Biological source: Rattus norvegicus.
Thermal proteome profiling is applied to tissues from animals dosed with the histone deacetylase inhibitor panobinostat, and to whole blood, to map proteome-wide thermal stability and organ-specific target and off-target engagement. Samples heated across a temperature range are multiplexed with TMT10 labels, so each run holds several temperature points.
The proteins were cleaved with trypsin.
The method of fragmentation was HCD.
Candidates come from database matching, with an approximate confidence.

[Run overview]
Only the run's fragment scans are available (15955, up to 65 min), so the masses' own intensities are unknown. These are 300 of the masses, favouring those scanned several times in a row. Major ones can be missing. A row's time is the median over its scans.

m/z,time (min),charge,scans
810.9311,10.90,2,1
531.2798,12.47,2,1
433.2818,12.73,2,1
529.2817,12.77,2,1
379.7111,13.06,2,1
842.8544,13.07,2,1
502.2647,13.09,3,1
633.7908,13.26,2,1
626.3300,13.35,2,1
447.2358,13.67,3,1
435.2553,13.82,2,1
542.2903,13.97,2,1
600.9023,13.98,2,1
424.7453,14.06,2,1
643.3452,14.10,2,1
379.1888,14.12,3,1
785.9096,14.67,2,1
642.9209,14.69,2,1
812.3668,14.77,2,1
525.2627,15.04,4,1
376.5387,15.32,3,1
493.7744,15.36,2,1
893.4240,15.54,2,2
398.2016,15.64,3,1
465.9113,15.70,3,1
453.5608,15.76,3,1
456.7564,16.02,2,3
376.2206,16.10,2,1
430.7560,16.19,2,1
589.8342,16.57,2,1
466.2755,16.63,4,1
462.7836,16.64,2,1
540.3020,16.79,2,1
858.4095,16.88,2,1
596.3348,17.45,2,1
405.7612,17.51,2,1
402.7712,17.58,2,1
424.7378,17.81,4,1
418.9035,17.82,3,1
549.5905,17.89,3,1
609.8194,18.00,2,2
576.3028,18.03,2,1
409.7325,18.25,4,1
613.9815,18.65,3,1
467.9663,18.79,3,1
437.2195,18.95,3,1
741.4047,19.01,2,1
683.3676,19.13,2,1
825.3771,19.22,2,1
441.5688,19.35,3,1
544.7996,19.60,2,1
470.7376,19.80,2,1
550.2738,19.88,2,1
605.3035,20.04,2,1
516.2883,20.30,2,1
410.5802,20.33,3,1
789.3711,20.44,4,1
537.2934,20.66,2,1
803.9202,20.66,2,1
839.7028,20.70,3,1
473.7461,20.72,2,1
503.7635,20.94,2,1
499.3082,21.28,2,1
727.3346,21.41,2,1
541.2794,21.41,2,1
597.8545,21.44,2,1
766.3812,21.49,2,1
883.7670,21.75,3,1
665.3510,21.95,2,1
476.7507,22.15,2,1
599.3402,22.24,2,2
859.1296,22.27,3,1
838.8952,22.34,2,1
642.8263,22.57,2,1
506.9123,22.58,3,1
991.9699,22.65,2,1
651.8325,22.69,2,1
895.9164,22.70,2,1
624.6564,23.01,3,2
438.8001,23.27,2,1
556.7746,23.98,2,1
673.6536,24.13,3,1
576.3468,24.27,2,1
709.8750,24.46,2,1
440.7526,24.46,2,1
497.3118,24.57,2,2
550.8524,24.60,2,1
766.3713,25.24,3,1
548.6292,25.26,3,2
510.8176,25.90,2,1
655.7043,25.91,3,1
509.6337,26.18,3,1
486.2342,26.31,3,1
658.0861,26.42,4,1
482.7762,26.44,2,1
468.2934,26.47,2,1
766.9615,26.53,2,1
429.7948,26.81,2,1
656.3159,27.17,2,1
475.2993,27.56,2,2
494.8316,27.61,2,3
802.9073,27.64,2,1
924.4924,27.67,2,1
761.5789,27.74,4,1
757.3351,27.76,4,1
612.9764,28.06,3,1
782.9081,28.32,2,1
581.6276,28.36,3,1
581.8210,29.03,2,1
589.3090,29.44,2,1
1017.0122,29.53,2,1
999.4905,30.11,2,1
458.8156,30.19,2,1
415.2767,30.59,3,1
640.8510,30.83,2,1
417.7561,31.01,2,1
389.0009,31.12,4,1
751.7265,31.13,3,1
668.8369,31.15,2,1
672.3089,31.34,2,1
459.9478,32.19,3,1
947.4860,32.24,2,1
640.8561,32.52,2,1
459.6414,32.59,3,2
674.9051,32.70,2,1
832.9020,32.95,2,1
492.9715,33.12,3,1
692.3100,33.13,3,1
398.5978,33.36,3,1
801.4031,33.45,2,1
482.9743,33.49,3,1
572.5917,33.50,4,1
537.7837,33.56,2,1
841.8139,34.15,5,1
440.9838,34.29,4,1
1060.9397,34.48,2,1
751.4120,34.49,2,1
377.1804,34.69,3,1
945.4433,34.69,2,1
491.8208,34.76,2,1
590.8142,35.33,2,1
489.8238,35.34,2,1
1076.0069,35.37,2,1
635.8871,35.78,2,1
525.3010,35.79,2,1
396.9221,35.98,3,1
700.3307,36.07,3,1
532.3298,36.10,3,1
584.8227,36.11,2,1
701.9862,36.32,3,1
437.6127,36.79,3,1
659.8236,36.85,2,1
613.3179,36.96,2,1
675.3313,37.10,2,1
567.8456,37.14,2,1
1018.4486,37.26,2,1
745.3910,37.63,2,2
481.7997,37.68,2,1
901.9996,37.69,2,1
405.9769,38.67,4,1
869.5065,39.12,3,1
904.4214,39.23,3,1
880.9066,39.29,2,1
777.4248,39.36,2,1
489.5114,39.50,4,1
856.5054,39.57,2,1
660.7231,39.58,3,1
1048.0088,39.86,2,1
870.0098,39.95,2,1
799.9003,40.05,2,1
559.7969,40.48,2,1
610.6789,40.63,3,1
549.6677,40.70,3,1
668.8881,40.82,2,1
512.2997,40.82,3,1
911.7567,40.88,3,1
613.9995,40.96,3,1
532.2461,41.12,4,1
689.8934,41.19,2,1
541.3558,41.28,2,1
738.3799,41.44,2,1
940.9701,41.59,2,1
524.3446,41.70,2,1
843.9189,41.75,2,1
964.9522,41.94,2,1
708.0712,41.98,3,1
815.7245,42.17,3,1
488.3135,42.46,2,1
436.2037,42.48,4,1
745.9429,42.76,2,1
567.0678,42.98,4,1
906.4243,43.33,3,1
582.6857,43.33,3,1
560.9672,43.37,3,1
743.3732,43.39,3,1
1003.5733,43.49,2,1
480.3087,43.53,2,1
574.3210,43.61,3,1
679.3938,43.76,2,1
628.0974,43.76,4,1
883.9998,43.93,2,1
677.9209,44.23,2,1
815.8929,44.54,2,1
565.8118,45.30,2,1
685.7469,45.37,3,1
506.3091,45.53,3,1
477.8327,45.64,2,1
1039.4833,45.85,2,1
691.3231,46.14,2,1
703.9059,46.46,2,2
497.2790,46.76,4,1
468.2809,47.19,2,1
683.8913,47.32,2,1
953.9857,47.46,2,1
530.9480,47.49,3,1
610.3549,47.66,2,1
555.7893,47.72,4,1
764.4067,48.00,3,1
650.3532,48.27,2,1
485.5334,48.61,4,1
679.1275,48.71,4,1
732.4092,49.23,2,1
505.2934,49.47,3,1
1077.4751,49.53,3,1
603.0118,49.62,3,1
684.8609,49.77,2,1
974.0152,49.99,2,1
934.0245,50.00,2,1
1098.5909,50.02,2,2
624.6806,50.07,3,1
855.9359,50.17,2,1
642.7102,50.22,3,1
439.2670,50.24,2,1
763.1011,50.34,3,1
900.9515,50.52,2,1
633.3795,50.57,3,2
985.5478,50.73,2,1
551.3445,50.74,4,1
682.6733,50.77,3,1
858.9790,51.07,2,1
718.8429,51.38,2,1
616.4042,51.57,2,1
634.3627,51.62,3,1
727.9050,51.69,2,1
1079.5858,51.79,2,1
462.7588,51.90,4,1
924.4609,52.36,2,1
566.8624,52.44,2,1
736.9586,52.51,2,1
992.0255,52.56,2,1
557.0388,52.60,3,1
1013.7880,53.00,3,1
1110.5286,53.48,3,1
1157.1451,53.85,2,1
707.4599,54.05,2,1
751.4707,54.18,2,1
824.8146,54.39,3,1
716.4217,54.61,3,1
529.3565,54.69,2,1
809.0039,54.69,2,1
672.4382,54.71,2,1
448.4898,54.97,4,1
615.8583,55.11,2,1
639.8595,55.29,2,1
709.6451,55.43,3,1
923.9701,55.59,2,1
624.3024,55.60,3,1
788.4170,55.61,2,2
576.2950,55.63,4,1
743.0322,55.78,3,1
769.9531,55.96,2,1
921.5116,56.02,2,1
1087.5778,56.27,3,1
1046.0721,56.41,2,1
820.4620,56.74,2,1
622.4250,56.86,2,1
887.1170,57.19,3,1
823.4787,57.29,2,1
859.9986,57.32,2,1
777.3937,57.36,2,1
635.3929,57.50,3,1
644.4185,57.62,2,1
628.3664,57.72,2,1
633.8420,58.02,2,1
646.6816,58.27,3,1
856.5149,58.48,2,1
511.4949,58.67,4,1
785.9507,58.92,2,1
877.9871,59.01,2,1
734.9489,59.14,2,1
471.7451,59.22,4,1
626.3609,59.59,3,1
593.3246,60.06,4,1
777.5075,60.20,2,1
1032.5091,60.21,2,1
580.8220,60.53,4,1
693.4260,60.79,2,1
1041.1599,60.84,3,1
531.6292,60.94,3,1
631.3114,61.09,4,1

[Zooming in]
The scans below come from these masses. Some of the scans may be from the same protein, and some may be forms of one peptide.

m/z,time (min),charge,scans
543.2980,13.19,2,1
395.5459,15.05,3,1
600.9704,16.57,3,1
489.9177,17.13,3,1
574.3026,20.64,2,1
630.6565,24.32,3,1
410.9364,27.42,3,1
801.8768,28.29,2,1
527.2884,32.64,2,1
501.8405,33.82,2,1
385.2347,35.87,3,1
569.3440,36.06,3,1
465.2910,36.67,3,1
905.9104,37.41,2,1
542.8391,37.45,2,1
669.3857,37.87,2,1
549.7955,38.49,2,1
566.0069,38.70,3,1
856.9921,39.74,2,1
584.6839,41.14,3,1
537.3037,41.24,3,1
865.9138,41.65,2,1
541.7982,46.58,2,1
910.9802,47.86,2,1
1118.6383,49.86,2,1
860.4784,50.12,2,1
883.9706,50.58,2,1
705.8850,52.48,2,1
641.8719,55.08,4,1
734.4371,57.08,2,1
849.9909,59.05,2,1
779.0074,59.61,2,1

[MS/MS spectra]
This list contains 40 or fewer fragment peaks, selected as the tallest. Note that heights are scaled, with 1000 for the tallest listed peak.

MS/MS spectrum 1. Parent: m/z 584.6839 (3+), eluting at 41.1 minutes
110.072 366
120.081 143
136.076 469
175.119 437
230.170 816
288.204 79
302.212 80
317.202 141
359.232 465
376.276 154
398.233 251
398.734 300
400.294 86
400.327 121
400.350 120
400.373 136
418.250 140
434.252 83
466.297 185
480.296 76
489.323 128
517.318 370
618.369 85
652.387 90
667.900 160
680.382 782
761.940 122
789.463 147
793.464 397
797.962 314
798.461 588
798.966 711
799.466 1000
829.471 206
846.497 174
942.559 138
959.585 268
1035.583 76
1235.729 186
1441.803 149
Rank 1: [TMT6plex]-STVYIIENAK[TMT6plex]R (99%)
Fragment assignments: 230.17 (tag ion) | 680.38 (b(4)+) | 136.08 (Y immonium) | 359.23 (y(4)++) | 175.12 (y(1)+) | 793.46 (b(5)+) | 517.32 (b(3)+) | 959.59 (y(6)+) | 829.47 (y(5)-NH3+) | 1235.73 (y(8)+) | 846.50 (y(5)+) | 667.90 (y(9)++) | 789.46 (b(10)++) | 317.20 (b(1)+) | 418.25 (b(2)+) | 942.56 (y(6)-NH3+) | 489.32 (a(3)+) | 652.39 (a(4)+) | 618.37 (y(8)++) | 302.21 (y(3)++) | 480.30 (y(6)++) | 1035.58 (b(7)+)

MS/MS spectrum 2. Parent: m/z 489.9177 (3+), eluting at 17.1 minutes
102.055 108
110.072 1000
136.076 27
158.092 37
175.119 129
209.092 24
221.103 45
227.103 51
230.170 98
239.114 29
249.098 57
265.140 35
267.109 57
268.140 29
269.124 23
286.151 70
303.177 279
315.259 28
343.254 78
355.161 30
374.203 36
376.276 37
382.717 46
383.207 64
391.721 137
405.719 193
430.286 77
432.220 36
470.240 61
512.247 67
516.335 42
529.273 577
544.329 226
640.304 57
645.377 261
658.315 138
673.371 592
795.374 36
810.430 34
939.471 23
Rank 1: [TMT6plex]-LSNEHEPEQR (99%)
Fragment assignments: 110.07 (H immonium) | 673.37 (b(4)+) | 529.27 (y(4)+) | 303.18 (y(2)+) | 645.38 (a(4)+) | 544.33 (b(3)+) | 405.72 (b(5)++) | 658.32 (y(5)+) | 175.12 (y(1)+) | 102.06 (E immonium) | 230.17 (tag ion) | 343.25 (b(1)+) | 430.29 (b(2)+) | 286.15 (y(2)-NH3+) | 512.25 (y(4)-NH3+) | 470.24 (b(6)++) | 640.30 (y(5)-H2O+) | 249.10 (internal EH-H2O) | 267.11 (internal EH) | 227.10 (internal EP) | 516.34 (a(3)+) | 158.09 (y(1)-NH3+) | 432.22 (y(3)+) | 795.37 (y(6)+) | 265.14 (y(4)++) | 810.43 (b(5)+) | 355.16 (internal PEQ) | 239.11 (internal EH-CO) | 315.26 (a(1)+) | 209.09 (internal EP-H2O) | 939.47 (b(6)+)

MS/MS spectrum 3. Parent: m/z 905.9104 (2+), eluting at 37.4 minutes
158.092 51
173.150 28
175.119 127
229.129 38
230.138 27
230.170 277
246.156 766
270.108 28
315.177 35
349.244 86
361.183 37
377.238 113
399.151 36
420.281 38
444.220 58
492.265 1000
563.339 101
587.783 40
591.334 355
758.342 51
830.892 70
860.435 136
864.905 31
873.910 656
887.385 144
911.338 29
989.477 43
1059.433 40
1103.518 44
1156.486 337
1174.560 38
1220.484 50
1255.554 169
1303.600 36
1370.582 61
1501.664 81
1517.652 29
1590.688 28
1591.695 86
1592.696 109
Rank 1: [TMT6plex]-FDVPGDENAEM[Oxidation]DAR (99%)
Fragment assignments: 492.27 (b(2)+) | 246.16 (y(2)+) | 873.91 (p-CH4SO++) | 591.33 (b(3)+) | 1156.49 (y(11)-CH4SO+) | 230.17 (tag ion) | 1255.55 (y(12)-CH4SO+) | 887.39 (y(8)-CH4SO+) | 860.44 (b(6)+) | 175.12 (y(1)+) | 377.24 (b(1)+) | 563.34 (a(3)+) | 349.24 (a(1)+) | 1501.66 (b(12)-CH4SO+) | 1370.58 (y(13)-CH4SO+) | 444.22 (y(4)-CH4SO+) | 158.09 (y(1)-NH3+) | 758.34 (y(7)-CH4SO+) | 1220.48 (y(11)+) | 1103.52 (b(8)+) | 989.48 (b(7)+) | 1059.43 (y(10)-CH4SO+) | 1174.56 (b(9)+) | 229.13 (y(2)-NH3+) | 361.18 (y(3)+) | 399.15 (internal PGDE) | 1303.60 (b(10)+) | 270.11 (internal PGD)

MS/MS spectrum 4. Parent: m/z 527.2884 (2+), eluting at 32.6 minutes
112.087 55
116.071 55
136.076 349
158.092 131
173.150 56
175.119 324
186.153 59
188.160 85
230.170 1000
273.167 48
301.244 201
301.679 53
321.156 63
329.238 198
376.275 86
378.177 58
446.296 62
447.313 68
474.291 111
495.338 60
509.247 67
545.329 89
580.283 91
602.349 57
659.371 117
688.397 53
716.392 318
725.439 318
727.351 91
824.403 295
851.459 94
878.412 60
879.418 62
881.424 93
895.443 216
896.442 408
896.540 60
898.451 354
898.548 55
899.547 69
Rank 1: [TMT6plex]-PFAGGGYR (99%)
Fragment assignments: 230.17 (tag ion) | 136.08 (Y immonium) | 175.12 (y(1)+) | 716.39 (b(6)+) | 158.09 (y(1)-NH3+) | 659.37 (b(5)+) | 474.29 (b(2)+) | 580.28 (y(6)+) | 727.35 (y(7)+) | 545.33 (b(3)+) | 509.25 (y(5)+) | 321.16 (y(2)-NH3+) | 446.30 (a(2)+) | 378.18 (y(3)-NH3+) | 602.35 (b(4)+) | 112.09 (R-NH3 immonium) | 688.40 (a(6)+)

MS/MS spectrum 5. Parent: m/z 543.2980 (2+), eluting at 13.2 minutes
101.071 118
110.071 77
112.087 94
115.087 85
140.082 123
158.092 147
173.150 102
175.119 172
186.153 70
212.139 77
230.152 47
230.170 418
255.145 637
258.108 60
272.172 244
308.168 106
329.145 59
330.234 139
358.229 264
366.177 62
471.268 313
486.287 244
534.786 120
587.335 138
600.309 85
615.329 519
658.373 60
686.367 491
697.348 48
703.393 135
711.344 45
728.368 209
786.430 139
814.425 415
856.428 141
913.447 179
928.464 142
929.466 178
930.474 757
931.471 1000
Rank 1: [TMT6plex]-QQEAQPR (99%)
Fragment assignments: 255.15 (y(2)-NH3+) | 615.33 (b(3)+) | 686.37 (b(4)+) | 230.17 (tag ion) | 814.43 (b(5)+) | 471.27 (y(4)+) | 358.23 (b(1)+) | 486.29 (b(2)+) | 272.17 (y(2)+) | 728.37 (y(6)+) | 175.12 (y(1)+) | 158.09 (y(1)-NH3+) | 330.23 (a(1)+) | 786.43 (a(5)+) | 587.34 (a(3)+) | 534.79 (p-NH3++) | 101.07 (Q immonium) | 112.09 (R-NH3 immonium) | 600.31 (y(5)+) | 258.11 (internal QE) | 658.37 (a(4)+) | 329.15 (internal QEA) | 711.34 (y(6)-NH3+)

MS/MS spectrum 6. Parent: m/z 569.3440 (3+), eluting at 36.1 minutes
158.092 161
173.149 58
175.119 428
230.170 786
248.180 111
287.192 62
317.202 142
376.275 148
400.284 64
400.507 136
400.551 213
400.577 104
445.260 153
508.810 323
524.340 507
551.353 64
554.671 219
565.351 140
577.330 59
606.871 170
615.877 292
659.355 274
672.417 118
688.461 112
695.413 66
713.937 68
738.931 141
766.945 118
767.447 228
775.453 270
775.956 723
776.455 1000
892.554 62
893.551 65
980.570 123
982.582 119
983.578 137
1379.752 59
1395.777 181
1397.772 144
Rank 1: [TMT6plex]-SQVDK[TMT6plex]LTLTSR (99%)
Fragment assignments: 230.17 (tag ion) | 524.34 (y(7)++) | 175.12 (y(1)+) | 508.81 (b(5)++) | 615.88 (b(7)++) | 659.36 (b(4)+) | 606.87 (b(7)-H2O++) | 158.09 (y(1)-NH3+) | 445.26 (b(2)+) | 317.20 (b(1)+) | 565.35 (b(6)++) | 672.42 (b(8)++) | 713.94 (b(9)-H2O++) | 695.41 (y(10)++) | 577.33 (y(5)+)

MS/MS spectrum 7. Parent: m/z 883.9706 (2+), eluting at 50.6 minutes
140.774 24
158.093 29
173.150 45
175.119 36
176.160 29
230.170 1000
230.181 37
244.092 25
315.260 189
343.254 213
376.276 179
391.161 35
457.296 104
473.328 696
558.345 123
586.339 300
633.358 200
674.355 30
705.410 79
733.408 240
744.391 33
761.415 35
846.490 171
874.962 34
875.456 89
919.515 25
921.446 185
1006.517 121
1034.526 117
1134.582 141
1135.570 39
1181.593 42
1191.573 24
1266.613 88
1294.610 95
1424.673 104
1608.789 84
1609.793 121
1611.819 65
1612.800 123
Rank 1: [TMT6plex]-INEFLC[Carbamidomethyl]QC[Carbamidomethyl]PK[TMT6plex] (99%)
Fragment assignments: 230.17 (tag ion) | 473.33 (y(2)+) | 586.34 (b(3)+) | 733.41 (b(4)+) | 343.25 (b(1)+) | 633.36 (y(3)+) | 315.26 (a(1)+) | 921.45 (y(5)+) | 376.28 (y(1)+) | 846.49 (b(5)+) | 1134.58 (b(7)+) | 558.35 (a(3)+) | 1006.52 (b(6)+) | 1034.53 (y(6)+) | 457.30 (b(2)+) | 1424.67 (y(9)+) | 1294.61 (b(8)+) | 875.46 (p-NH3++) | 1266.61 (a(8)+) | 705.41 (a(4)+) | 1181.59 (y(7)+) | 391.16 (internal NEF) | 761.42 (y(4)+) | 874.96 (p-H2O++) | 744.39 (y(4)-NH3+) | 244.09 (internal NE)

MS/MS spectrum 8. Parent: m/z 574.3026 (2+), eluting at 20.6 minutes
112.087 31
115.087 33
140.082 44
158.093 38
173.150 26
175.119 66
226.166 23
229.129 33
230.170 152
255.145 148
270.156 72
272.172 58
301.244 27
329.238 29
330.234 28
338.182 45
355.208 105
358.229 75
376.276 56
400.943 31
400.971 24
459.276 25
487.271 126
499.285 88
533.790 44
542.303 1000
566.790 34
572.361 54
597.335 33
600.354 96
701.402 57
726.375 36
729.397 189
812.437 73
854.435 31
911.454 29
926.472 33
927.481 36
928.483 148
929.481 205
Rank 1: [TMT6plex]-QEIEM[Oxidation]PR (99%)
Fragment assignments: 542.30 (p-CH4SO++) | 729.40 (b(4)+) | 230.17 (tag ion) | 255.15 (y(2)-NH3+) | 487.27 (b(2)+) | 355.21 (y(3)-CH4SO+) | 600.35 (b(3)+) | 358.23 (b(1)+) | 812.44 (b(5)-CH4SO+) | 175.12 (y(1)+) | 272.17 (y(2)+) | 701.40 (a(4)+) | 572.36 (a(3)+) | 158.09 (y(1)-NH3+) | 726.38 (y(6)-CH4SO+) | 597.34 (y(5)-CH4SO+) | 112.09 (R-NH3 immonium) | 330.23 (a(1)+) | 459.28 (a(2)+)

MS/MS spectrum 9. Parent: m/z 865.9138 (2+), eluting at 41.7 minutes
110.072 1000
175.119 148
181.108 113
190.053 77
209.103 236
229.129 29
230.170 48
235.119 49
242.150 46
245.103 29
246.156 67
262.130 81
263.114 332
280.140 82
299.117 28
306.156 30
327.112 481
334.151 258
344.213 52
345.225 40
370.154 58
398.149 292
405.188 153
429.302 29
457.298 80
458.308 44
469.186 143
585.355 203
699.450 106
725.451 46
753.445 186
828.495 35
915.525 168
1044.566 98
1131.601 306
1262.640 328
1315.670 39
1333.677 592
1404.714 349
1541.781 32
Rank 1: [Acetyl]-M[Oxidation]HAAMSESELQLVAR (99%)
Fragment assignments: 110.07 (H immonium) | 1333.68 (y(12)+) | 327.11 (b(2)+) | 1404.71 (y(13)+) | 263.11 (b(2)-CH4SO+) | 1262.64 (y(11)+) | 1131.60 (y(10)+) | 398.15 (b(3)+) | 334.15 (b(3)-CH4SO+) | 209.10 (internal HA) | 915.53 (y(8)+) | 405.19 (b(4)-CH4SO+) | 175.12 (y(1)+) | 469.19 (b(4)+) | 181.11 (internal HA-CO) | 699.45 (y(6)+) | 1044.57 (y(9)+) | 280.14 (internal HAA) | 190.05 (b(1)+) | 246.16 (y(2)+) | 370.15 (a(3)+) | 242.15 (internal LQ) | 458.31 (y(4)+) | 345.23 (y(3)+) | 1315.67 (y(12)-H2O+) | 828.50 (y(7)+) | 1541.78 (y(14)+) | 229.13 (y(2)-NH3+) | 299.12 (a(2)+)

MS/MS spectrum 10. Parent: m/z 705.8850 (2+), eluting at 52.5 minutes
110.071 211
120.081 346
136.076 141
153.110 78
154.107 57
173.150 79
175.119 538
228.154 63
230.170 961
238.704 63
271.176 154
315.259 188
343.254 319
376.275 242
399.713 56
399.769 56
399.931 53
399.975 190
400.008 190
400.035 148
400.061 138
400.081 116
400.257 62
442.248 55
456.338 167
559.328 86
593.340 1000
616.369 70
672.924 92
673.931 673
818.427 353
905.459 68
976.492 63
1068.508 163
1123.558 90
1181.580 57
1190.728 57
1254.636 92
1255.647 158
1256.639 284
Rank 1: [TMT6plex]-LLC[Carbamidomethyl]SN[Deamidated]SAFLR (99%)
Fragment assignments: 593.34 (y(5)+) | 230.17 (tag ion) | 175.12 (y(1)+) | 818.43 (b(5)+) | 120.08 (F immonium) | 343.25 (b(1)+) | 315.26 (a(1)+) | 456.34 (b(2)+) | 1068.51 (y(9)+) | 271.18 (y(2)-NH3+) | 1123.56 (b(8)+) | 616.37 (b(3)+) | 905.46 (b(6)+) | 976.49 (b(7)+)

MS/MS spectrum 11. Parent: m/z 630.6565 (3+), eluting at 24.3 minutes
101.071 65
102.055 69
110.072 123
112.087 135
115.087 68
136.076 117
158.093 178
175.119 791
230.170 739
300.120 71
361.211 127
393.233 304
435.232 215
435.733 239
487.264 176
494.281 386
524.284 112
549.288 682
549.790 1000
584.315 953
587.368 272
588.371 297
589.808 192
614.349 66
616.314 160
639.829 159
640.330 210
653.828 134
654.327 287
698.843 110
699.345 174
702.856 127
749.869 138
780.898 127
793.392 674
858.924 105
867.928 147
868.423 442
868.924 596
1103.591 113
Rank 1: [TMT6plex]-YTPSDVEREPPSQR (99%)
Fragment assignments: 584.32 (y(5)+) | 175.12 (y(1)+) | 230.17 (tag ion) | 549.29 (y(9)++) | 793.39 (b(5)+) | 494.28 (b(2)+) | 393.23 (b(1)+) | 435.73 (y(7)++ 13C) | 435.23 (y(7)++) | 158.09 (y(1)-NH3+) | 487.26 (y(4)+) | 699.35 (y(12)++ 13C) | 112.09 (R-NH3 immonium) | 653.83 (b(9)++) | 136.08 (Y immonium) | 698.84 (y(12)++) | 300.12 (internal PSD) | 102.06 (E immonium) | 101.07 (Q immonium)

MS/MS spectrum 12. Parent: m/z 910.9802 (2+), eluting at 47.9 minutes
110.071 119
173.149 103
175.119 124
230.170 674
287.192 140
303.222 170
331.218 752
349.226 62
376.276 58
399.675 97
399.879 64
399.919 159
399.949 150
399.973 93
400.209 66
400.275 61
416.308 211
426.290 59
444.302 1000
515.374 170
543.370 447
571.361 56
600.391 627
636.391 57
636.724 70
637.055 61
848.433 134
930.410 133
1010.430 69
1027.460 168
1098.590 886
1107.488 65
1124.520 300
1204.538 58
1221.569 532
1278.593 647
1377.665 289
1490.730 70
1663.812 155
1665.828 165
Rank 1: [TMT6plex]-TLVGPPPPSYTC[Carbamidomethyl]FR (99%)
Fragment assignments: 444.30 (b(2)+) | 331.22 (b(1)+) | 230.17 (tag ion) | 1278.59 (y(11)+) | 600.39 (b(4)+) | 1221.57 (y(10)+) | 543.37 (b(3)+) | 1124.52 (y(9)+) | 1377.67 (y(12)+) | 416.31 (a(2)+) | 303.22 (a(1)+) | 515.37 (a(3)+) | 1027.46 (y(8)+) | 930.41 (y(7)+) | 175.12 (y(1)+) | 1010.43 (y(8)-NH3+) | 1107.49 (y(9)-NH3+) | 426.29 (b(2)-H2O+) | 1204.54 (y(10)-NH3+)

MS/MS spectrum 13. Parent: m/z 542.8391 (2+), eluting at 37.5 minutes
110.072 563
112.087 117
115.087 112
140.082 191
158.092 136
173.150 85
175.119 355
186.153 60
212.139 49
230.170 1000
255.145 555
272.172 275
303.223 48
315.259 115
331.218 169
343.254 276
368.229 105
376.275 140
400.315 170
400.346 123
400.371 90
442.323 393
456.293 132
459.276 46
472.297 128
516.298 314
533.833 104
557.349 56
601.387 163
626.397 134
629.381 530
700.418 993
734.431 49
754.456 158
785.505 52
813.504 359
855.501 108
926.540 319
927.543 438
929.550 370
Rank 1: [TMT6plex]-TQGLALPR (99%)
Fragment assignments: 230.17 (tag ion) | 700.42 (b(5)+) | 255.15 (y(2)-NH3+) | 629.38 (b(4)+) | 813.50 (b(6)+) | 175.12 (y(1)+) | 516.30 (b(3)+) | 272.17 (y(2)+) | 331.22 (b(1)+) | 601.39 (a(4)+) | 754.46 (y(7)+) | 158.09 (y(1)-NH3+) | 626.40 (y(6)+) | 456.29 (y(4)+) | 112.09 (R-NH3 immonium) | 368.23 (y(3)-NH3+) | 533.83 (p-H2O++) | 785.51 (a(6)+) | 303.22 (a(1)+) | 459.28 (b(2)+)

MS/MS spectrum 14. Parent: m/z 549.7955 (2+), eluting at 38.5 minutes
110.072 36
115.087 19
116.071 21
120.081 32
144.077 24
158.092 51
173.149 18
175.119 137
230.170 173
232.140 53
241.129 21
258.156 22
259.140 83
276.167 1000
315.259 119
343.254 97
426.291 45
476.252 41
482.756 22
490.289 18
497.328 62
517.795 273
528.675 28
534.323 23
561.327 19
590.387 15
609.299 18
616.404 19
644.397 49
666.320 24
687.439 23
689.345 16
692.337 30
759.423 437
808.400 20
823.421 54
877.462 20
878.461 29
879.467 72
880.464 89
Rank 1: [TMT6plex]-LM[Oxidation]AFDTR (99%)
Fragment assignments: 276.17 (y(2)+) | 759.42 (b(5)-CH4SO+) | 517.80 (p-CH4SO++) | 230.17 (tag ion) | 175.12 (y(1)+) | 315.26 (a(1)+) | 343.25 (b(1)+) | 259.14 (y(2)-NH3+) | 497.33 (b(3)-CH4SO+) | 823.42 (b(5)+) | 158.09 (y(1)-NH3+) | 644.40 (b(4)-CH4SO+) | 426.29 (b(2)-CH4SO+) | 120.08 (F immonium) | 692.34 (y(6)-CH4SO+) | 258.16 (y(2)-H2O+) | 561.33 (b(3)+) | 609.30 (y(5)+) | 490.29 (b(2)+)

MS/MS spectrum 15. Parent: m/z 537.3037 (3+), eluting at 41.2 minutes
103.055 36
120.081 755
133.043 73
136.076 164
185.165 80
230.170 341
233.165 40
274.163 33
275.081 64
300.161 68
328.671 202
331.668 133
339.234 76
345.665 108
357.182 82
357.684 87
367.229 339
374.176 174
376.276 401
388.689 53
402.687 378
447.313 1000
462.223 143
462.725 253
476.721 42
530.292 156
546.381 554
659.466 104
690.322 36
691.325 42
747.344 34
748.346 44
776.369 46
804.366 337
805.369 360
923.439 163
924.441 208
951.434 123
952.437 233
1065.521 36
Rank 1: [TMT6plex]-HYC[Carbamidomethyl]GGFLVAK[TMT6plex] (99%)
Fragment assignments: 447.31 (y(2)+) | 120.08 (F immonium) | 546.38 (y(3)+) | 376.28 (y(1)+) | 402.69 (b(5)++) | 230.17 (tag ion) | 367.23 (b(1)+) | 804.37 (b(5)+) | 374.18 (b(4)++) | 136.08 (Y immonium) | 923.44 (a(6)+) | 530.29 (b(2)+) | 951.43 (b(6)+) | 345.67 (b(3)++) | 659.47 (y(4)+) | 339.23 (a(1)+) | 133.04 (C(cam) immonium) | 275.08 (internal C[Carbamidomethyl]GG) | 776.37 (a(5)+) | 690.32 (b(3)+) | 747.34 (b(4)+)

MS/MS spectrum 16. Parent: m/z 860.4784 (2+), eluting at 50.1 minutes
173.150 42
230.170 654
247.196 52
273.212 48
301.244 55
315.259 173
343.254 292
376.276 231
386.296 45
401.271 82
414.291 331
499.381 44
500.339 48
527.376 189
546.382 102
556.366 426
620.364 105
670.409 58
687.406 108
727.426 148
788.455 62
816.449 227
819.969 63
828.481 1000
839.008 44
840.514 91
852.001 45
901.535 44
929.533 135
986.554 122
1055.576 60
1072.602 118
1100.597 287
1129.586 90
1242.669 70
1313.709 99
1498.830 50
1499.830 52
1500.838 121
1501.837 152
Rank 1: [TMT6plex]-LALC[Carbamidomethyl]ELGNPM[Oxidation]K[TMT6plex] (99%)
Fragment assignments: 828.48 (p-CH4SO++) | 230.17 (tag ion) | 556.37 (y(3)-CH4SO+) | 414.29 (b(2)+) | 343.25 (b(1)+) | 1100.60 (b(8)+) | 376.28 (y(1)+) | 816.45 (b(5)+) | 527.38 (b(3)+) | 315.26 (a(1)+) | 727.43 (y(5)-CH4SO+) | 929.53 (b(6)+) | 986.55 (b(7)+) | 1072.60 (a(8)+) | 687.41 (b(4)+) | 620.36 (y(3)+) | 1313.71 (y(10)-CH4SO+) | 840.51 (y(6)-CH4SO+) | 1129.59 (y(8)-CH4SO+) | 1242.67 (y(9)-CH4SO+) | 788.46 (a(5)+) | 670.41 (y(4)-CH4SO+) | 386.30 (a(2)+) | 499.38 (a(3)+) | 901.54 (a(6)+)

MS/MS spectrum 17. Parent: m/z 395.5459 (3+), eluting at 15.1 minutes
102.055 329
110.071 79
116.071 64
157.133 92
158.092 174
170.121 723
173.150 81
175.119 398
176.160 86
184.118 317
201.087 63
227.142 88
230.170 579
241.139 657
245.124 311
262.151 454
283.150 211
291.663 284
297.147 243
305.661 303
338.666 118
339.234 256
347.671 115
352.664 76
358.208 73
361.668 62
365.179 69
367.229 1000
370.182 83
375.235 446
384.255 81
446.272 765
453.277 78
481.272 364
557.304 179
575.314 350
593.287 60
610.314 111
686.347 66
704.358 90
Rank 1: [TMT6plex]-HNEEALSR (99%)
Fragment assignments: 367.23 (b(1)+) | 446.27 (y(4)+) | 241.14 (b(2)++) | 230.17 (tag ion) | 262.15 (y(2)+) | 375.24 (y(3)+) | 175.12 (y(1)+) | 481.27 (b(2)+) | 575.31 (y(5)+) | 102.06 (E immonium) | 184.12 (b(1)++) | 245.12 (y(2)-NH3+) | 305.66 (b(3)++) | 339.23 (a(1)+) | 297.15 (b(3)-NH3++) | 557.30 (y(5)-H2O+) | 158.09 (y(1)-NH3+) | 610.31 (b(3)+) | 704.36 (y(6)+) | 370.18 (b(4)++) | 110.07 (H immonium) | 453.28 (a(2)+) | 358.21 (y(3)-NH3+) | 686.35 (y(6)-H2O+) | 201.09 (internal EA) | 361.67 (b(4)-NH3++) | 593.29 (b(3)-NH3+)

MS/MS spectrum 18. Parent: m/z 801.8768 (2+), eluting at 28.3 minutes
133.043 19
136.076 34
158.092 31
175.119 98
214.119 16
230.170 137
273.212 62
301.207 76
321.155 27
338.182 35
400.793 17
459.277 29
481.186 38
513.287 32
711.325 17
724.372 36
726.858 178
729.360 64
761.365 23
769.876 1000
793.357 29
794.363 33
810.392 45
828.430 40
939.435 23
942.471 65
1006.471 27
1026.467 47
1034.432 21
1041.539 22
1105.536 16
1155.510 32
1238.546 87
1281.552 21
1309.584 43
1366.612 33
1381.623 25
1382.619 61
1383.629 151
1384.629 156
Rank 1: [TMT6plex]-AM[Oxidation]ESEVNVC[Carbamidomethyl]YR (99%)
Fragment assignments: 769.88 (p-CH4SO++) | 230.17 (tag ion) | 175.12 (y(1)+) | 1238.55 (y(10)-CH4SO+) | 301.21 (b(1)+) | 942.47 (b(7)-CH4SO+) | 729.36 (b(5)-CH4SO+) | 273.21 (a(1)+) | 1026.47 (y(8)+) | 810.39 (y(6)+) | 828.43 (b(6)-CH4SO+) | 481.19 (y(3)-NH3+) | 338.18 (y(2)+) | 136.08 (Y immonium) | 1155.51 (y(9)+) | 513.29 (b(3)-CH4SO+) | 158.09 (y(1)-NH3+) | 793.36 (b(5)+) | 321.16 (y(2)-NH3+) | 1006.47 (b(7)+) | 939.44 (y(7)+) | 1041.54 (b(8)-CH4SO+) | 133.04 (C(cam) immonium) | 711.33 (y(5)+) | 1105.54 (b(8)+)

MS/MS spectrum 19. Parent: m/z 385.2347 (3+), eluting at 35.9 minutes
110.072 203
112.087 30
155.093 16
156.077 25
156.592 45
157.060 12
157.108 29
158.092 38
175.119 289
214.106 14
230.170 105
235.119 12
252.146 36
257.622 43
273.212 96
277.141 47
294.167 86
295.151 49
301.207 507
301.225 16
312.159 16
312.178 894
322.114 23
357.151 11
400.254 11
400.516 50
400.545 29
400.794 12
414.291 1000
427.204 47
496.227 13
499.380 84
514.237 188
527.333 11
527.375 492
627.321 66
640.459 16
Rank 1: [TMT6plex]-ALLLSDHR (99%)
Fragment assignments: 414.29 (b(2)+) | 312.18 (y(2)+) | 301.21 (b(1)+) | 527.38 (b(3)+) | 175.12 (y(1)+) | 110.07 (H immonium) | 514.24 (y(4)+) | 230.17 (tag ion) | 273.21 (a(1)+) | 294.17 (y(2)-H2O+) | 499.38 (a(3)+) | 627.32 (y(5)+) | 295.15 (y(2)-NH3+) | 427.20 (y(3)+) | 156.59 (y(2)++) | 257.62 (y(4)++) | 158.09 (y(1)-NH3+) | 112.09 (R-NH3 immonium) | 157.11 (y(1)-H2O+) | 640.46 (b(4)+) | 214.11 (y(3)++) | 496.23 (y(4)-H2O+)

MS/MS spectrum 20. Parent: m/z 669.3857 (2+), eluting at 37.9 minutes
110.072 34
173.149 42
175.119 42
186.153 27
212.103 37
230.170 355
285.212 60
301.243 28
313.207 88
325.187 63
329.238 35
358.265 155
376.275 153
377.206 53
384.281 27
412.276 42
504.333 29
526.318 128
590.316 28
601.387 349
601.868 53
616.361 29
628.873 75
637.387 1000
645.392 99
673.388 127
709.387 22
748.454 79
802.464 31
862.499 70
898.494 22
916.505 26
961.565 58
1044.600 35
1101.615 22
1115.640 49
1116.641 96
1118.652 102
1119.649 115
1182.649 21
Rank 1: [TMT6plex]-M[Oxidation]VNFPQK[TMT6plex] (99%)
Fragment assignments: 637.39 (p-CH4SO++) | 230.17 (tag ion) | 601.39 (y(3)+) | 358.27 (y(1)-H2O+) | 376.28 (y(1)+) | 526.32 (b(3)-CH4SO+) | 673.39 (b(4)-CH4SO+) | 748.45 (y(4)+) | 862.50 (y(5)+) | 961.57 (y(6)+) | 377.21 (b(1)+) | 412.28 (b(2)-CH4SO+) | 504.33 (y(2)+) | 590.32 (b(3)+) | 898.49 (b(6)-CH4SO+)

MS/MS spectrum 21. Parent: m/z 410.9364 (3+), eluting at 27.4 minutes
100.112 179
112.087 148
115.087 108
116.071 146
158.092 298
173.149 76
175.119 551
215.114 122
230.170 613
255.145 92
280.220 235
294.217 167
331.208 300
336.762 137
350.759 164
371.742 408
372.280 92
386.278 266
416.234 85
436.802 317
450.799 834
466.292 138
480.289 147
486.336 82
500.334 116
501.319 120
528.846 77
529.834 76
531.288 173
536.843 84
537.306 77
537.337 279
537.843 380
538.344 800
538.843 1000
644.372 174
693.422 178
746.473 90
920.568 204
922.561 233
Rank 1: [TMT6plex]-K[TMT6plex]LAEVGR (99%)
Fragment assignments: 450.80 (b(4)++) | 230.17 (tag ion) | 175.12 (y(1)+) | 331.21 (y(3)+) | 158.09 (y(1)-NH3+) | 386.28 (b(3)++) | 644.37 (y(6)+) | 531.29 (y(5)+) | 294.22 (b(1)++) | 350.76 (b(2)++) | 112.09 (R-NH3 immonium) | 215.11 (y(2)-NH3+) | 500.33 (b(5)++) | 528.85 (b(6)++)

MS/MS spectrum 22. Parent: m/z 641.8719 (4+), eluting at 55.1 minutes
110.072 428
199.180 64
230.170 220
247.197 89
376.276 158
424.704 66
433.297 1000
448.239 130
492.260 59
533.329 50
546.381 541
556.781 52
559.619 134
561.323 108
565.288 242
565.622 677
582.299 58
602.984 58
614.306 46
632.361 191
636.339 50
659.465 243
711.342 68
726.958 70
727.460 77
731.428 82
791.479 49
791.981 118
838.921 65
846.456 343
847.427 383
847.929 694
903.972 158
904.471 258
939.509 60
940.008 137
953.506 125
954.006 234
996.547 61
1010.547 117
Rank 1: [TMT6plex]-W[Dioxidation]LAVDHENVRPDIVLLGK[TMT6plex] (90%)
Fragment assignments: 433.30 (y(2)+) | 847.93 (b(12)++ 13C) | 546.38 (y(3)+) | 110.07 (H immonium) | 847.43 (b(12)++) | 846.46 (b(5)+) | 904.47 (b(13)++ 13C) | 659.47 (y(4)+) | 565.29 (b(12)+++) | 954.01 (b(14)++ 13C) | 230.17 (tag ion) | 632.36 (b(3)+) | 903.97 (b(13)++) | 376.28 (y(1)+) | 448.24 (b(1)+) | 953.51 (b(14)++) | 561.32 (b(2)+) | 731.43 (b(4)+) | 727.46 (y(11)++ 13C) | 726.96 (y(11)++) | 838.92 (b(12)-NH3++) | 492.26 (b(6)++) | 602.98 (b(13)+++) | 556.78 (b(7)++) | 533.33 (a(2)+) | 791.48 (y(12)++)

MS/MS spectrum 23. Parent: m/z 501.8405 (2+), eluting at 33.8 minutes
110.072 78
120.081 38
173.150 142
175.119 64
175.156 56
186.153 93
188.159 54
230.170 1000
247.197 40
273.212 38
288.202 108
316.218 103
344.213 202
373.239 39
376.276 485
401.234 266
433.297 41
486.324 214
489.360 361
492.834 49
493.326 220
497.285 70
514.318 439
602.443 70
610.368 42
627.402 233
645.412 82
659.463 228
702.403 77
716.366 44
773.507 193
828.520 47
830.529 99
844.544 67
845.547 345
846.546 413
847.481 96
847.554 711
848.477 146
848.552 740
Rank 1: no confident match

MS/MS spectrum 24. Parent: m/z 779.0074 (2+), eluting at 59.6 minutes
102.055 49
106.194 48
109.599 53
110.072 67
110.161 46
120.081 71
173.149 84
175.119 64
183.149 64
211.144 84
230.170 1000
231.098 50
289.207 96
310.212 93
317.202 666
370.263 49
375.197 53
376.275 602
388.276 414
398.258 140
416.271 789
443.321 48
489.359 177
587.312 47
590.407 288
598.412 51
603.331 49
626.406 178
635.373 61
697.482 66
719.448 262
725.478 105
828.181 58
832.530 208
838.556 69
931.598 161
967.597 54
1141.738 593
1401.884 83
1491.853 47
Rank 1: [TMT6plex]-SVPIVLETIK[TMT6plex] (99%)
Fragment assignments: 230.17 (tag ion) | 416.27 (b(2)+) | 317.20 (b(1)+) | 376.28 (y(1)+) | 1141.74 (y(8)+) | 388.28 (a(2)+) | 590.41 (y(3)+) | 719.45 (y(4)+) | 832.53 (y(5)+) | 626.41 (b(4)+) | 489.36 (y(2)+) | 931.60 (y(6)+) | 398.26 (b(2)-H2O+) | 725.48 (b(5)+) | 289.21 (a(1)+) | 310.21 (internal VPI) | 211.14 (internal PI) | 838.56 (b(6)+) | 697.48 (a(5)+) | 183.15 (internal PI-CO) | 967.60 (b(7)+) | 598.41 (a(4)+) | 231.10 (internal ET) | 102.06 (E immonium)

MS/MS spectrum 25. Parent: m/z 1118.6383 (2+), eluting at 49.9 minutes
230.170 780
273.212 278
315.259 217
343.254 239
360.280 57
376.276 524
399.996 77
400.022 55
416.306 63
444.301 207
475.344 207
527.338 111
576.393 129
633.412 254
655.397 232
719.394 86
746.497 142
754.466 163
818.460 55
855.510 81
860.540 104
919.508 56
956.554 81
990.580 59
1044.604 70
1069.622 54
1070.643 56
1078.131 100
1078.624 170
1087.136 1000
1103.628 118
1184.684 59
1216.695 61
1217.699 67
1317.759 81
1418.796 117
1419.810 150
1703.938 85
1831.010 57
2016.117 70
Rank 1: [TMT6plex]-LTM[Oxidation]QVTTLNENLGTVK[TMT6plex] (99%)
Fragment assignments: 230.17 (tag ion) | 376.28 (y(1)+) | 633.41 (y(4)+) | 343.25 (b(1)+) | 655.40 (b(4)-CH4SO+) | 315.26 (a(1)+) | 475.34 (y(2)+) | 444.30 (b(2)+) | 754.47 (b(5)-CH4SO+) | 1419.81 (y(11)+ 13C) | 746.50 (y(5)+) | 576.39 (y(3)+) | 1103.63 (y(8)+) | 1418.80 (y(11)+) | 527.34 (b(3)-CH4SO+) | 860.54 (y(6)+) | 719.39 (b(4)+) | 855.51 (b(6)-CH4SO+) | 956.55 (b(7)-CH4SO+) | 1317.76 (y(10)+) | 1217.70 (y(9)+ 13C) | 416.31 (a(2)+) | 1216.70 (y(9)+) | 919.51 (b(6)+) | 818.46 (b(5)+)

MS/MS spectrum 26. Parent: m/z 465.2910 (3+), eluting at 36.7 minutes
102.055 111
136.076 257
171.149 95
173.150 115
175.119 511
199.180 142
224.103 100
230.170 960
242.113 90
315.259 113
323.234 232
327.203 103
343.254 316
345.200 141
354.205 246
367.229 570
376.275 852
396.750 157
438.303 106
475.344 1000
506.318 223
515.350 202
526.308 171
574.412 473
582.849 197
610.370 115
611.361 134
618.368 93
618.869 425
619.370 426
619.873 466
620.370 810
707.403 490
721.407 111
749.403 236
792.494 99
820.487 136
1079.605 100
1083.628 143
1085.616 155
Rank 1: [TMT6plex]-LYNELK[TMT6plex]R (98%)
Fragment assignments: 230.17 (tag ion) | 175.12 (y(1)+) | 343.25 (b(1)+) | 136.08 (Y immonium) | 749.40 (b(4)+) | 323.23 (y(3)++) | 506.32 (b(2)+) | 515.35 (y(2)-NH3+) | 526.31 (y(6)++) | 610.37 (b(6)++) | 315.26 (a(1)+) | 721.41 (a(4)+) | 102.06 (E immonium)

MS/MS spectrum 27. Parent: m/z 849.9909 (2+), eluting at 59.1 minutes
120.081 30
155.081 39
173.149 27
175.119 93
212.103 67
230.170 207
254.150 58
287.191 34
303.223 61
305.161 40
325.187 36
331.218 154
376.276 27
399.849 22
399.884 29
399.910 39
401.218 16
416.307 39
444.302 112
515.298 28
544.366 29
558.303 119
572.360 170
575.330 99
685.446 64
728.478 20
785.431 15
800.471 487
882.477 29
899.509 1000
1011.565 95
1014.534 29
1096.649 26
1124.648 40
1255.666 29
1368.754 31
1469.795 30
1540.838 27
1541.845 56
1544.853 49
Rank 1: [TMT6plex]-TLQLDPNIPGVFR (99%)
Fragment assignments: 899.51 (y(8)+) | 800.47 (b(5)+) | 230.17 (tag ion) | 572.36 (b(3)+) | 331.22 (b(1)+) | 558.30 (y(5)-NH3+) | 444.30 (b(2)+) | 575.33 (y(5)+) | 1011.57 (b(7)+) | 175.12 (y(1)+) | 212.10 (internal PN) | 685.45 (b(4)+) | 303.22 (a(1)+) | 254.15 (internal PGV) | 305.16 (y(2)-NH3+) | 1124.65 (b(8)+) | 416.31 (a(2)+) | 155.08 (internal PG) | 325.19 (internal PNI) | 1368.75 (y(12)+) | 120.08 (F immonium) | 544.37 (a(3)+) | 882.48 (y(8)-NH3+) | 1014.53 (y(9)+) | 1096.65 (a(8)+) | 401.22 (internal PGVF) | 785.43 (y(7)-NH3+)

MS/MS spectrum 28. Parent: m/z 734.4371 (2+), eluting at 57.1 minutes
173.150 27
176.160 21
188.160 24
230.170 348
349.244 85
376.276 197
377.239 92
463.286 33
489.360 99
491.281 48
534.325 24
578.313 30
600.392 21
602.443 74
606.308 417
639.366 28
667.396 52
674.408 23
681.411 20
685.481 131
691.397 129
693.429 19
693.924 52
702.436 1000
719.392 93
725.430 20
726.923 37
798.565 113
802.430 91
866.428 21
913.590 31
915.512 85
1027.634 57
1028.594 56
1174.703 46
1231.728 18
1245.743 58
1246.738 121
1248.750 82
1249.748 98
Rank 1: [TMT6plex]-FNDIM[Oxidation]LLK[TMT6plex] (99%)
Fragment assignments: 702.44 (p-CH4SO++) | 606.31 (b(3)+) | 230.17 (tag ion) | 376.28 (y(1)+) | 685.48 (y(4)-CH4SO+) | 691.40 (a(4)+) | 798.57 (y(5)-CH4SO+) | 489.36 (y(2)+) | 719.39 (b(4)+) | 377.24 (b(1)+) | 802.43 (b(5)-CH4SO+) | 915.51 (b(6)-CH4SO+) | 349.24 (a(1)+) | 602.44 (y(3)+) | 1027.63 (y(7)-CH4SO+) | 1028.59 (b(7)-CH4SO+) | 491.28 (b(2)+) | 463.29 (a(2)+) | 913.59 (y(6)-CH4SO+) | 578.31 (a(3)+) | 866.43 (b(5)+) | 725.43 (p-H2O++)

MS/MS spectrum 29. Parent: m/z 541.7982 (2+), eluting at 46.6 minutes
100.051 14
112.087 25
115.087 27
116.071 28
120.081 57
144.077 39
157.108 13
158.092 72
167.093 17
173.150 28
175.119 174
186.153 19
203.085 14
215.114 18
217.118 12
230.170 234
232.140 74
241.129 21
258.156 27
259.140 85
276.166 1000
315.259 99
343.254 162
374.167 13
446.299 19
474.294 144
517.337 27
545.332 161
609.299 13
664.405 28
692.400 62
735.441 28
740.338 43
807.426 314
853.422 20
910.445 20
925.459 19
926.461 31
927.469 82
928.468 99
Compared with scan 14, this peptide measures about 15.99 Da lighter. Recurring here: scan 14's b(1)+, y(1)+, y(2)+ and y(5)+. Shifted by that mass: scan 14's b(2)+ to 474.29, b(3)+ to 545.33, b(5)+ to 807.43.
Rank 1: [TMT6plex]-LMAFDTR (99%)
Fragment assignments: 276.17 (y(2)+) | 807.43 (b(5)+) | 230.17 (tag ion) | 175.12 (y(1)+) | 343.25 (b(1)+) | 545.33 (b(3)+) | 474.29 (b(2)+) | 315.26 (a(1)+) | 259.14 (y(2)-NH3+) | 158.09 (y(1)-NH3+) | 692.40 (b(4)+) | 120.08 (F immonium) | 740.34 (y(6)+) | 664.41 (a(4)+) | 517.34 (a(3)+) | 258.16 (y(2)-H2O+) | 112.09 (R-NH3 immonium) | 446.30 (a(2)+) | 203.09 (internal MA) | 374.17 (y(3)-NH3+) | 609.30 (y(5)+) | 157.11 (y(1)-H2O+)

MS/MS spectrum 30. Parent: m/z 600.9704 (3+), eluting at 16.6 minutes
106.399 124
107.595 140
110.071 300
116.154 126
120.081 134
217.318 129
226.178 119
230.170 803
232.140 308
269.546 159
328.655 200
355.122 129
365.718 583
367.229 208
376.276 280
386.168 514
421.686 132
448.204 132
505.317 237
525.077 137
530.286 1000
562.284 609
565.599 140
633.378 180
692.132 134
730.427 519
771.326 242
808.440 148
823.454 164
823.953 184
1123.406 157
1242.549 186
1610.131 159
Rank 1: [TMT6plex]-HC[Carbamidomethyl]EDAQTPQEK[TMT6plex] (99%)
Fragment assignments: 230.17 (tag ion) | 365.72 (y(4)++) | 730.43 (y(4)+) | 386.17 (b(4)++) | 110.07 (H immonium) | 376.28 (y(1)+) | 771.33 (b(4)+) | 505.32 (y(2)+) | 367.23 (b(1)+) | 328.66 (b(3)++) | 633.38 (y(3)+) | 421.69 (b(5)++)

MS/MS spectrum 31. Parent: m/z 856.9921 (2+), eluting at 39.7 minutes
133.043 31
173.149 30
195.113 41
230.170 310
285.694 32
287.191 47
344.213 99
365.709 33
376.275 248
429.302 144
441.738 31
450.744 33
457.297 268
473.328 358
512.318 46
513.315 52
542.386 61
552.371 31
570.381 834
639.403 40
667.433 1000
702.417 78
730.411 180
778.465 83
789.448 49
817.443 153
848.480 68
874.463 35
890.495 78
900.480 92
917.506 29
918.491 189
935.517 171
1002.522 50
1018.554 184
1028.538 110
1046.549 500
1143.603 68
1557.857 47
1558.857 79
Rank 1: [TMT6plex]-GGLLC[Carbamidomethyl]STQPPPK[TMT6plex] (99%)
Fragment assignments: 667.43 (y(4)+) | 570.38 (b(4)+) | 1046.55 (b(8)+) | 473.33 (y(2)+) | 230.17 (tag ion) | 457.30 (b(3)+) | 376.28 (y(1)+) | 918.49 (b(7)+) | 1018.55 (a(8)+) | 730.41 (b(5)+) | 817.44 (b(6)+) | 429.30 (a(3)+) | 1028.54 (b(8)-H2O+) | 344.21 (b(2)+) | 900.48 (b(7)-H2O+) | 778.47 (y(5)-NH3+) | 702.42 (a(5)+) | 890.50 (a(7)+) | 848.48 (p-NH3++) | 1143.60 (b(9)+) | 542.39 (a(4)+) | 789.45 (a(6)+) | 287.19 (b(1)+) | 195.11 (internal PP) | 133.04 (C(cam) immonium) | 552.37 (b(4)-H2O+)

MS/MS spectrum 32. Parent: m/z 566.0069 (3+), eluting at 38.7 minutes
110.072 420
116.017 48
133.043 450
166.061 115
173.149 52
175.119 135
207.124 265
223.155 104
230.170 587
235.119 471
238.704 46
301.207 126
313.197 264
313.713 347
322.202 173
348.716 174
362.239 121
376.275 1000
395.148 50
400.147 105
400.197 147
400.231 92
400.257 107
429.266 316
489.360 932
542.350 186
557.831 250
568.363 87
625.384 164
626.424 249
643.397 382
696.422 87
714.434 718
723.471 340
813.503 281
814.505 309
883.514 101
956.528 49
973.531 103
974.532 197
Rank 1: [TMT6plex]-AQITAVC[Carbamidomethyl]PHIK[TMT6plex] (99%)
Fragment assignments: 376.28 (y(1)+) | 489.36 (y(2)+) | 714.43 (b(5)+) | 230.17 (tag ion) | 235.12 (internal PH) | 133.04 (C(cam) immonium) | 110.07 (H immonium) | 643.40 (b(4)+) | 313.71 (y(3)++) | 723.47 (y(4)+) | 429.27 (b(2)+) | 813.50 (b(6)+) | 207.12 (internal PH-CO) | 626.42 (y(3)+) | 542.35 (b(3)+) | 625.38 (b(4)-H2O+) | 301.21 (b(1)+) | 362.24 (y(4)++) | 973.53 (b(7)+) | 696.42 (b(5)-H2O+) | 395.15 (internal C[Carbamidomethyl]PH)

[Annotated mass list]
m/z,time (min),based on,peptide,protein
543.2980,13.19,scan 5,[TMT6plex]-QQEAQPR,Pcyt2
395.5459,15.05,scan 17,[TMT6plex]-HNEEALSR,Eea1
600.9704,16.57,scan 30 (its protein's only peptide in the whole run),[TMT6plex]-HC[Carbamidomethyl]EDAQTPQEK[TMT6plex],Minpp1 (rests on one peptide)
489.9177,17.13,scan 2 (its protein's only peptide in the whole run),[TMT6plex]-LSNEHEPEQR,Dbr1 (rests on one peptide)
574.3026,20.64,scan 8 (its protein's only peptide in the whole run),[TMT6plex]-QEIEM[Oxidation]PR,Stap1 (rests on one peptide)
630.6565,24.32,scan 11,[TMT6plex]-YTPSDVEREPPSQR,Dtx3l
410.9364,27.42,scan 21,[TMT6plex]-K[TMT6plex]LAEVGR,Itga2b
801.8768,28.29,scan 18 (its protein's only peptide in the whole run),[TMT6plex]-AM[Oxidation]ESEVNVC[Carbamidomethyl]YR,Thoc5 (rests on one peptide)
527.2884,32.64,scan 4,[TMT6plex]-PFAGGGYR,Nsfl1c
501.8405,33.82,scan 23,unknown,-
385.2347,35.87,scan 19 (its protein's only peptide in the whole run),[TMT6plex]-ALLLSDHR,Kmt2e (rests on one peptide)
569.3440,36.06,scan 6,[TMT6plex]-SQVDK[TMT6plex]LTLTSR,Oat
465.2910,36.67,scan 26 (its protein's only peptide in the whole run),[TMT6plex]-LYNELK[TMT6plex]R,Clp1 (rests on one peptide)
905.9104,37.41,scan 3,[TMT6plex]-FDVPGDENAEM[Oxidation]DAR,Iqgap1
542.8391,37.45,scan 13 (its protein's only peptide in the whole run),[TMT6plex]-TQGLALPR,Vitamin D-binding protein (A0A8I5ZW66) (rests on one peptide)
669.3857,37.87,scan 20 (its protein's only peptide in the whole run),[TMT6plex]-M[Oxidation]VNFPQK[TMT6plex],Yipf3 (rests on one peptide)
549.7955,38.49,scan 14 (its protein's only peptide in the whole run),[TMT6plex]-LM[Oxidation]AFDTR,Gna13 (rests on one peptide)
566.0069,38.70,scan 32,[TMT6plex]-AQITAVC[Carbamidomethyl]PHIK[TMT6plex],Dtx3l
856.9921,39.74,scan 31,[TMT6plex]-GGLLC[Carbamidomethyl]STQPPPK[TMT6plex],Itga2b
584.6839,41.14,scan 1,[TMT6plex]-STVYIIENAK[TMT6plex]R,Atp11c
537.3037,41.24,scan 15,[TMT6plex]-HYC[Carbamidomethyl]GGFLVAK[TMT6plex],Mcpt10
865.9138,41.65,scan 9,[Acetyl]-M[Oxidation]HAAMSESELQLVAR,Galns
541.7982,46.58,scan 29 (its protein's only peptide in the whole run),[TMT6plex]-LMAFDTR,Gna13 (rests on one peptide)
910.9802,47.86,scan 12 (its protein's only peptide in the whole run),[TMT6plex]-TLVGPPPPSYTC[Carbamidomethyl]FR,Rbbp6 (rests on one peptide)
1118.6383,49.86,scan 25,[TMT6plex]-LTM[Oxidation]QVTTLNENLGTVK[TMT6plex],Eea1
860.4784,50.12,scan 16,[TMT6plex]-LALC[Carbamidomethyl]ELGNPM[Oxidation]K[TMT6plex],Itga2b
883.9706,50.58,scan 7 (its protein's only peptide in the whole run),[TMT6plex]-INEFLC[Carbamidomethyl]QC[Carbamidomethyl]PK[TMT6plex],Notch1 (rests on one peptide)
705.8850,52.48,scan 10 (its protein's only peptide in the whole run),[TMT6plex]-LLC[Carbamidomethyl]SN[Deamidated]SAFLR,NEDD8-activating enzyme E1 regulatory subunit (A6JXV3) (rests on one peptide)
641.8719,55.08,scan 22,[TMT6plex]-W[Dioxidation]LAVDHENVRPDIVLLGK[TMT6plex],Oat
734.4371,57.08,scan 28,[TMT6plex]-FNDIM[Oxidation]LLK[TMT6plex],Mcpt10 (or a close relative)
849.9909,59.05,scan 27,[TMT6plex]-TLQLDPNIPGVFR,Atp6v0a2
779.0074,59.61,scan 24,[TMT6plex]-SVPIVLETIK[TMT6plex],Dtx3l

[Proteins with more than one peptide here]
- Scans 6 and 22: 2 peptides of Ornithine aminotransferase, mitochondrial (Oat, P04182). These scans cover residues 103-113 and 275-292 of its 439 residues.
- Scans 11, 24 and 32: 3 peptides of E3 ubiquitin-protein ligase (Dtx3l, D3Z8X6). These scans cover residues 133-142, 217-227 and 270-283 of its 803 residues.
- Scans 15 and 28: 2 peptides of Granzyme-like protein 2 (Mcpt10, Q06606). These scans cover residues 48-57 and 106-113 of its 248 residues. 1 of the peptides could also come from a close relative.
- Scans 16, 21 and 31: 3 peptides of Integrin alpha-IIb (Itga2b, A0A8I6GGN2). These scans cover residues 351-357, 714-724 and 852-863 of its 1037 residues.
- Scans 17 and 25: 2 peptides of Early endosome antigen 1 (Eea1, A0A8I6AIN6). These scans cover residues 472-479 and 1386-1401 of its 1558 residues.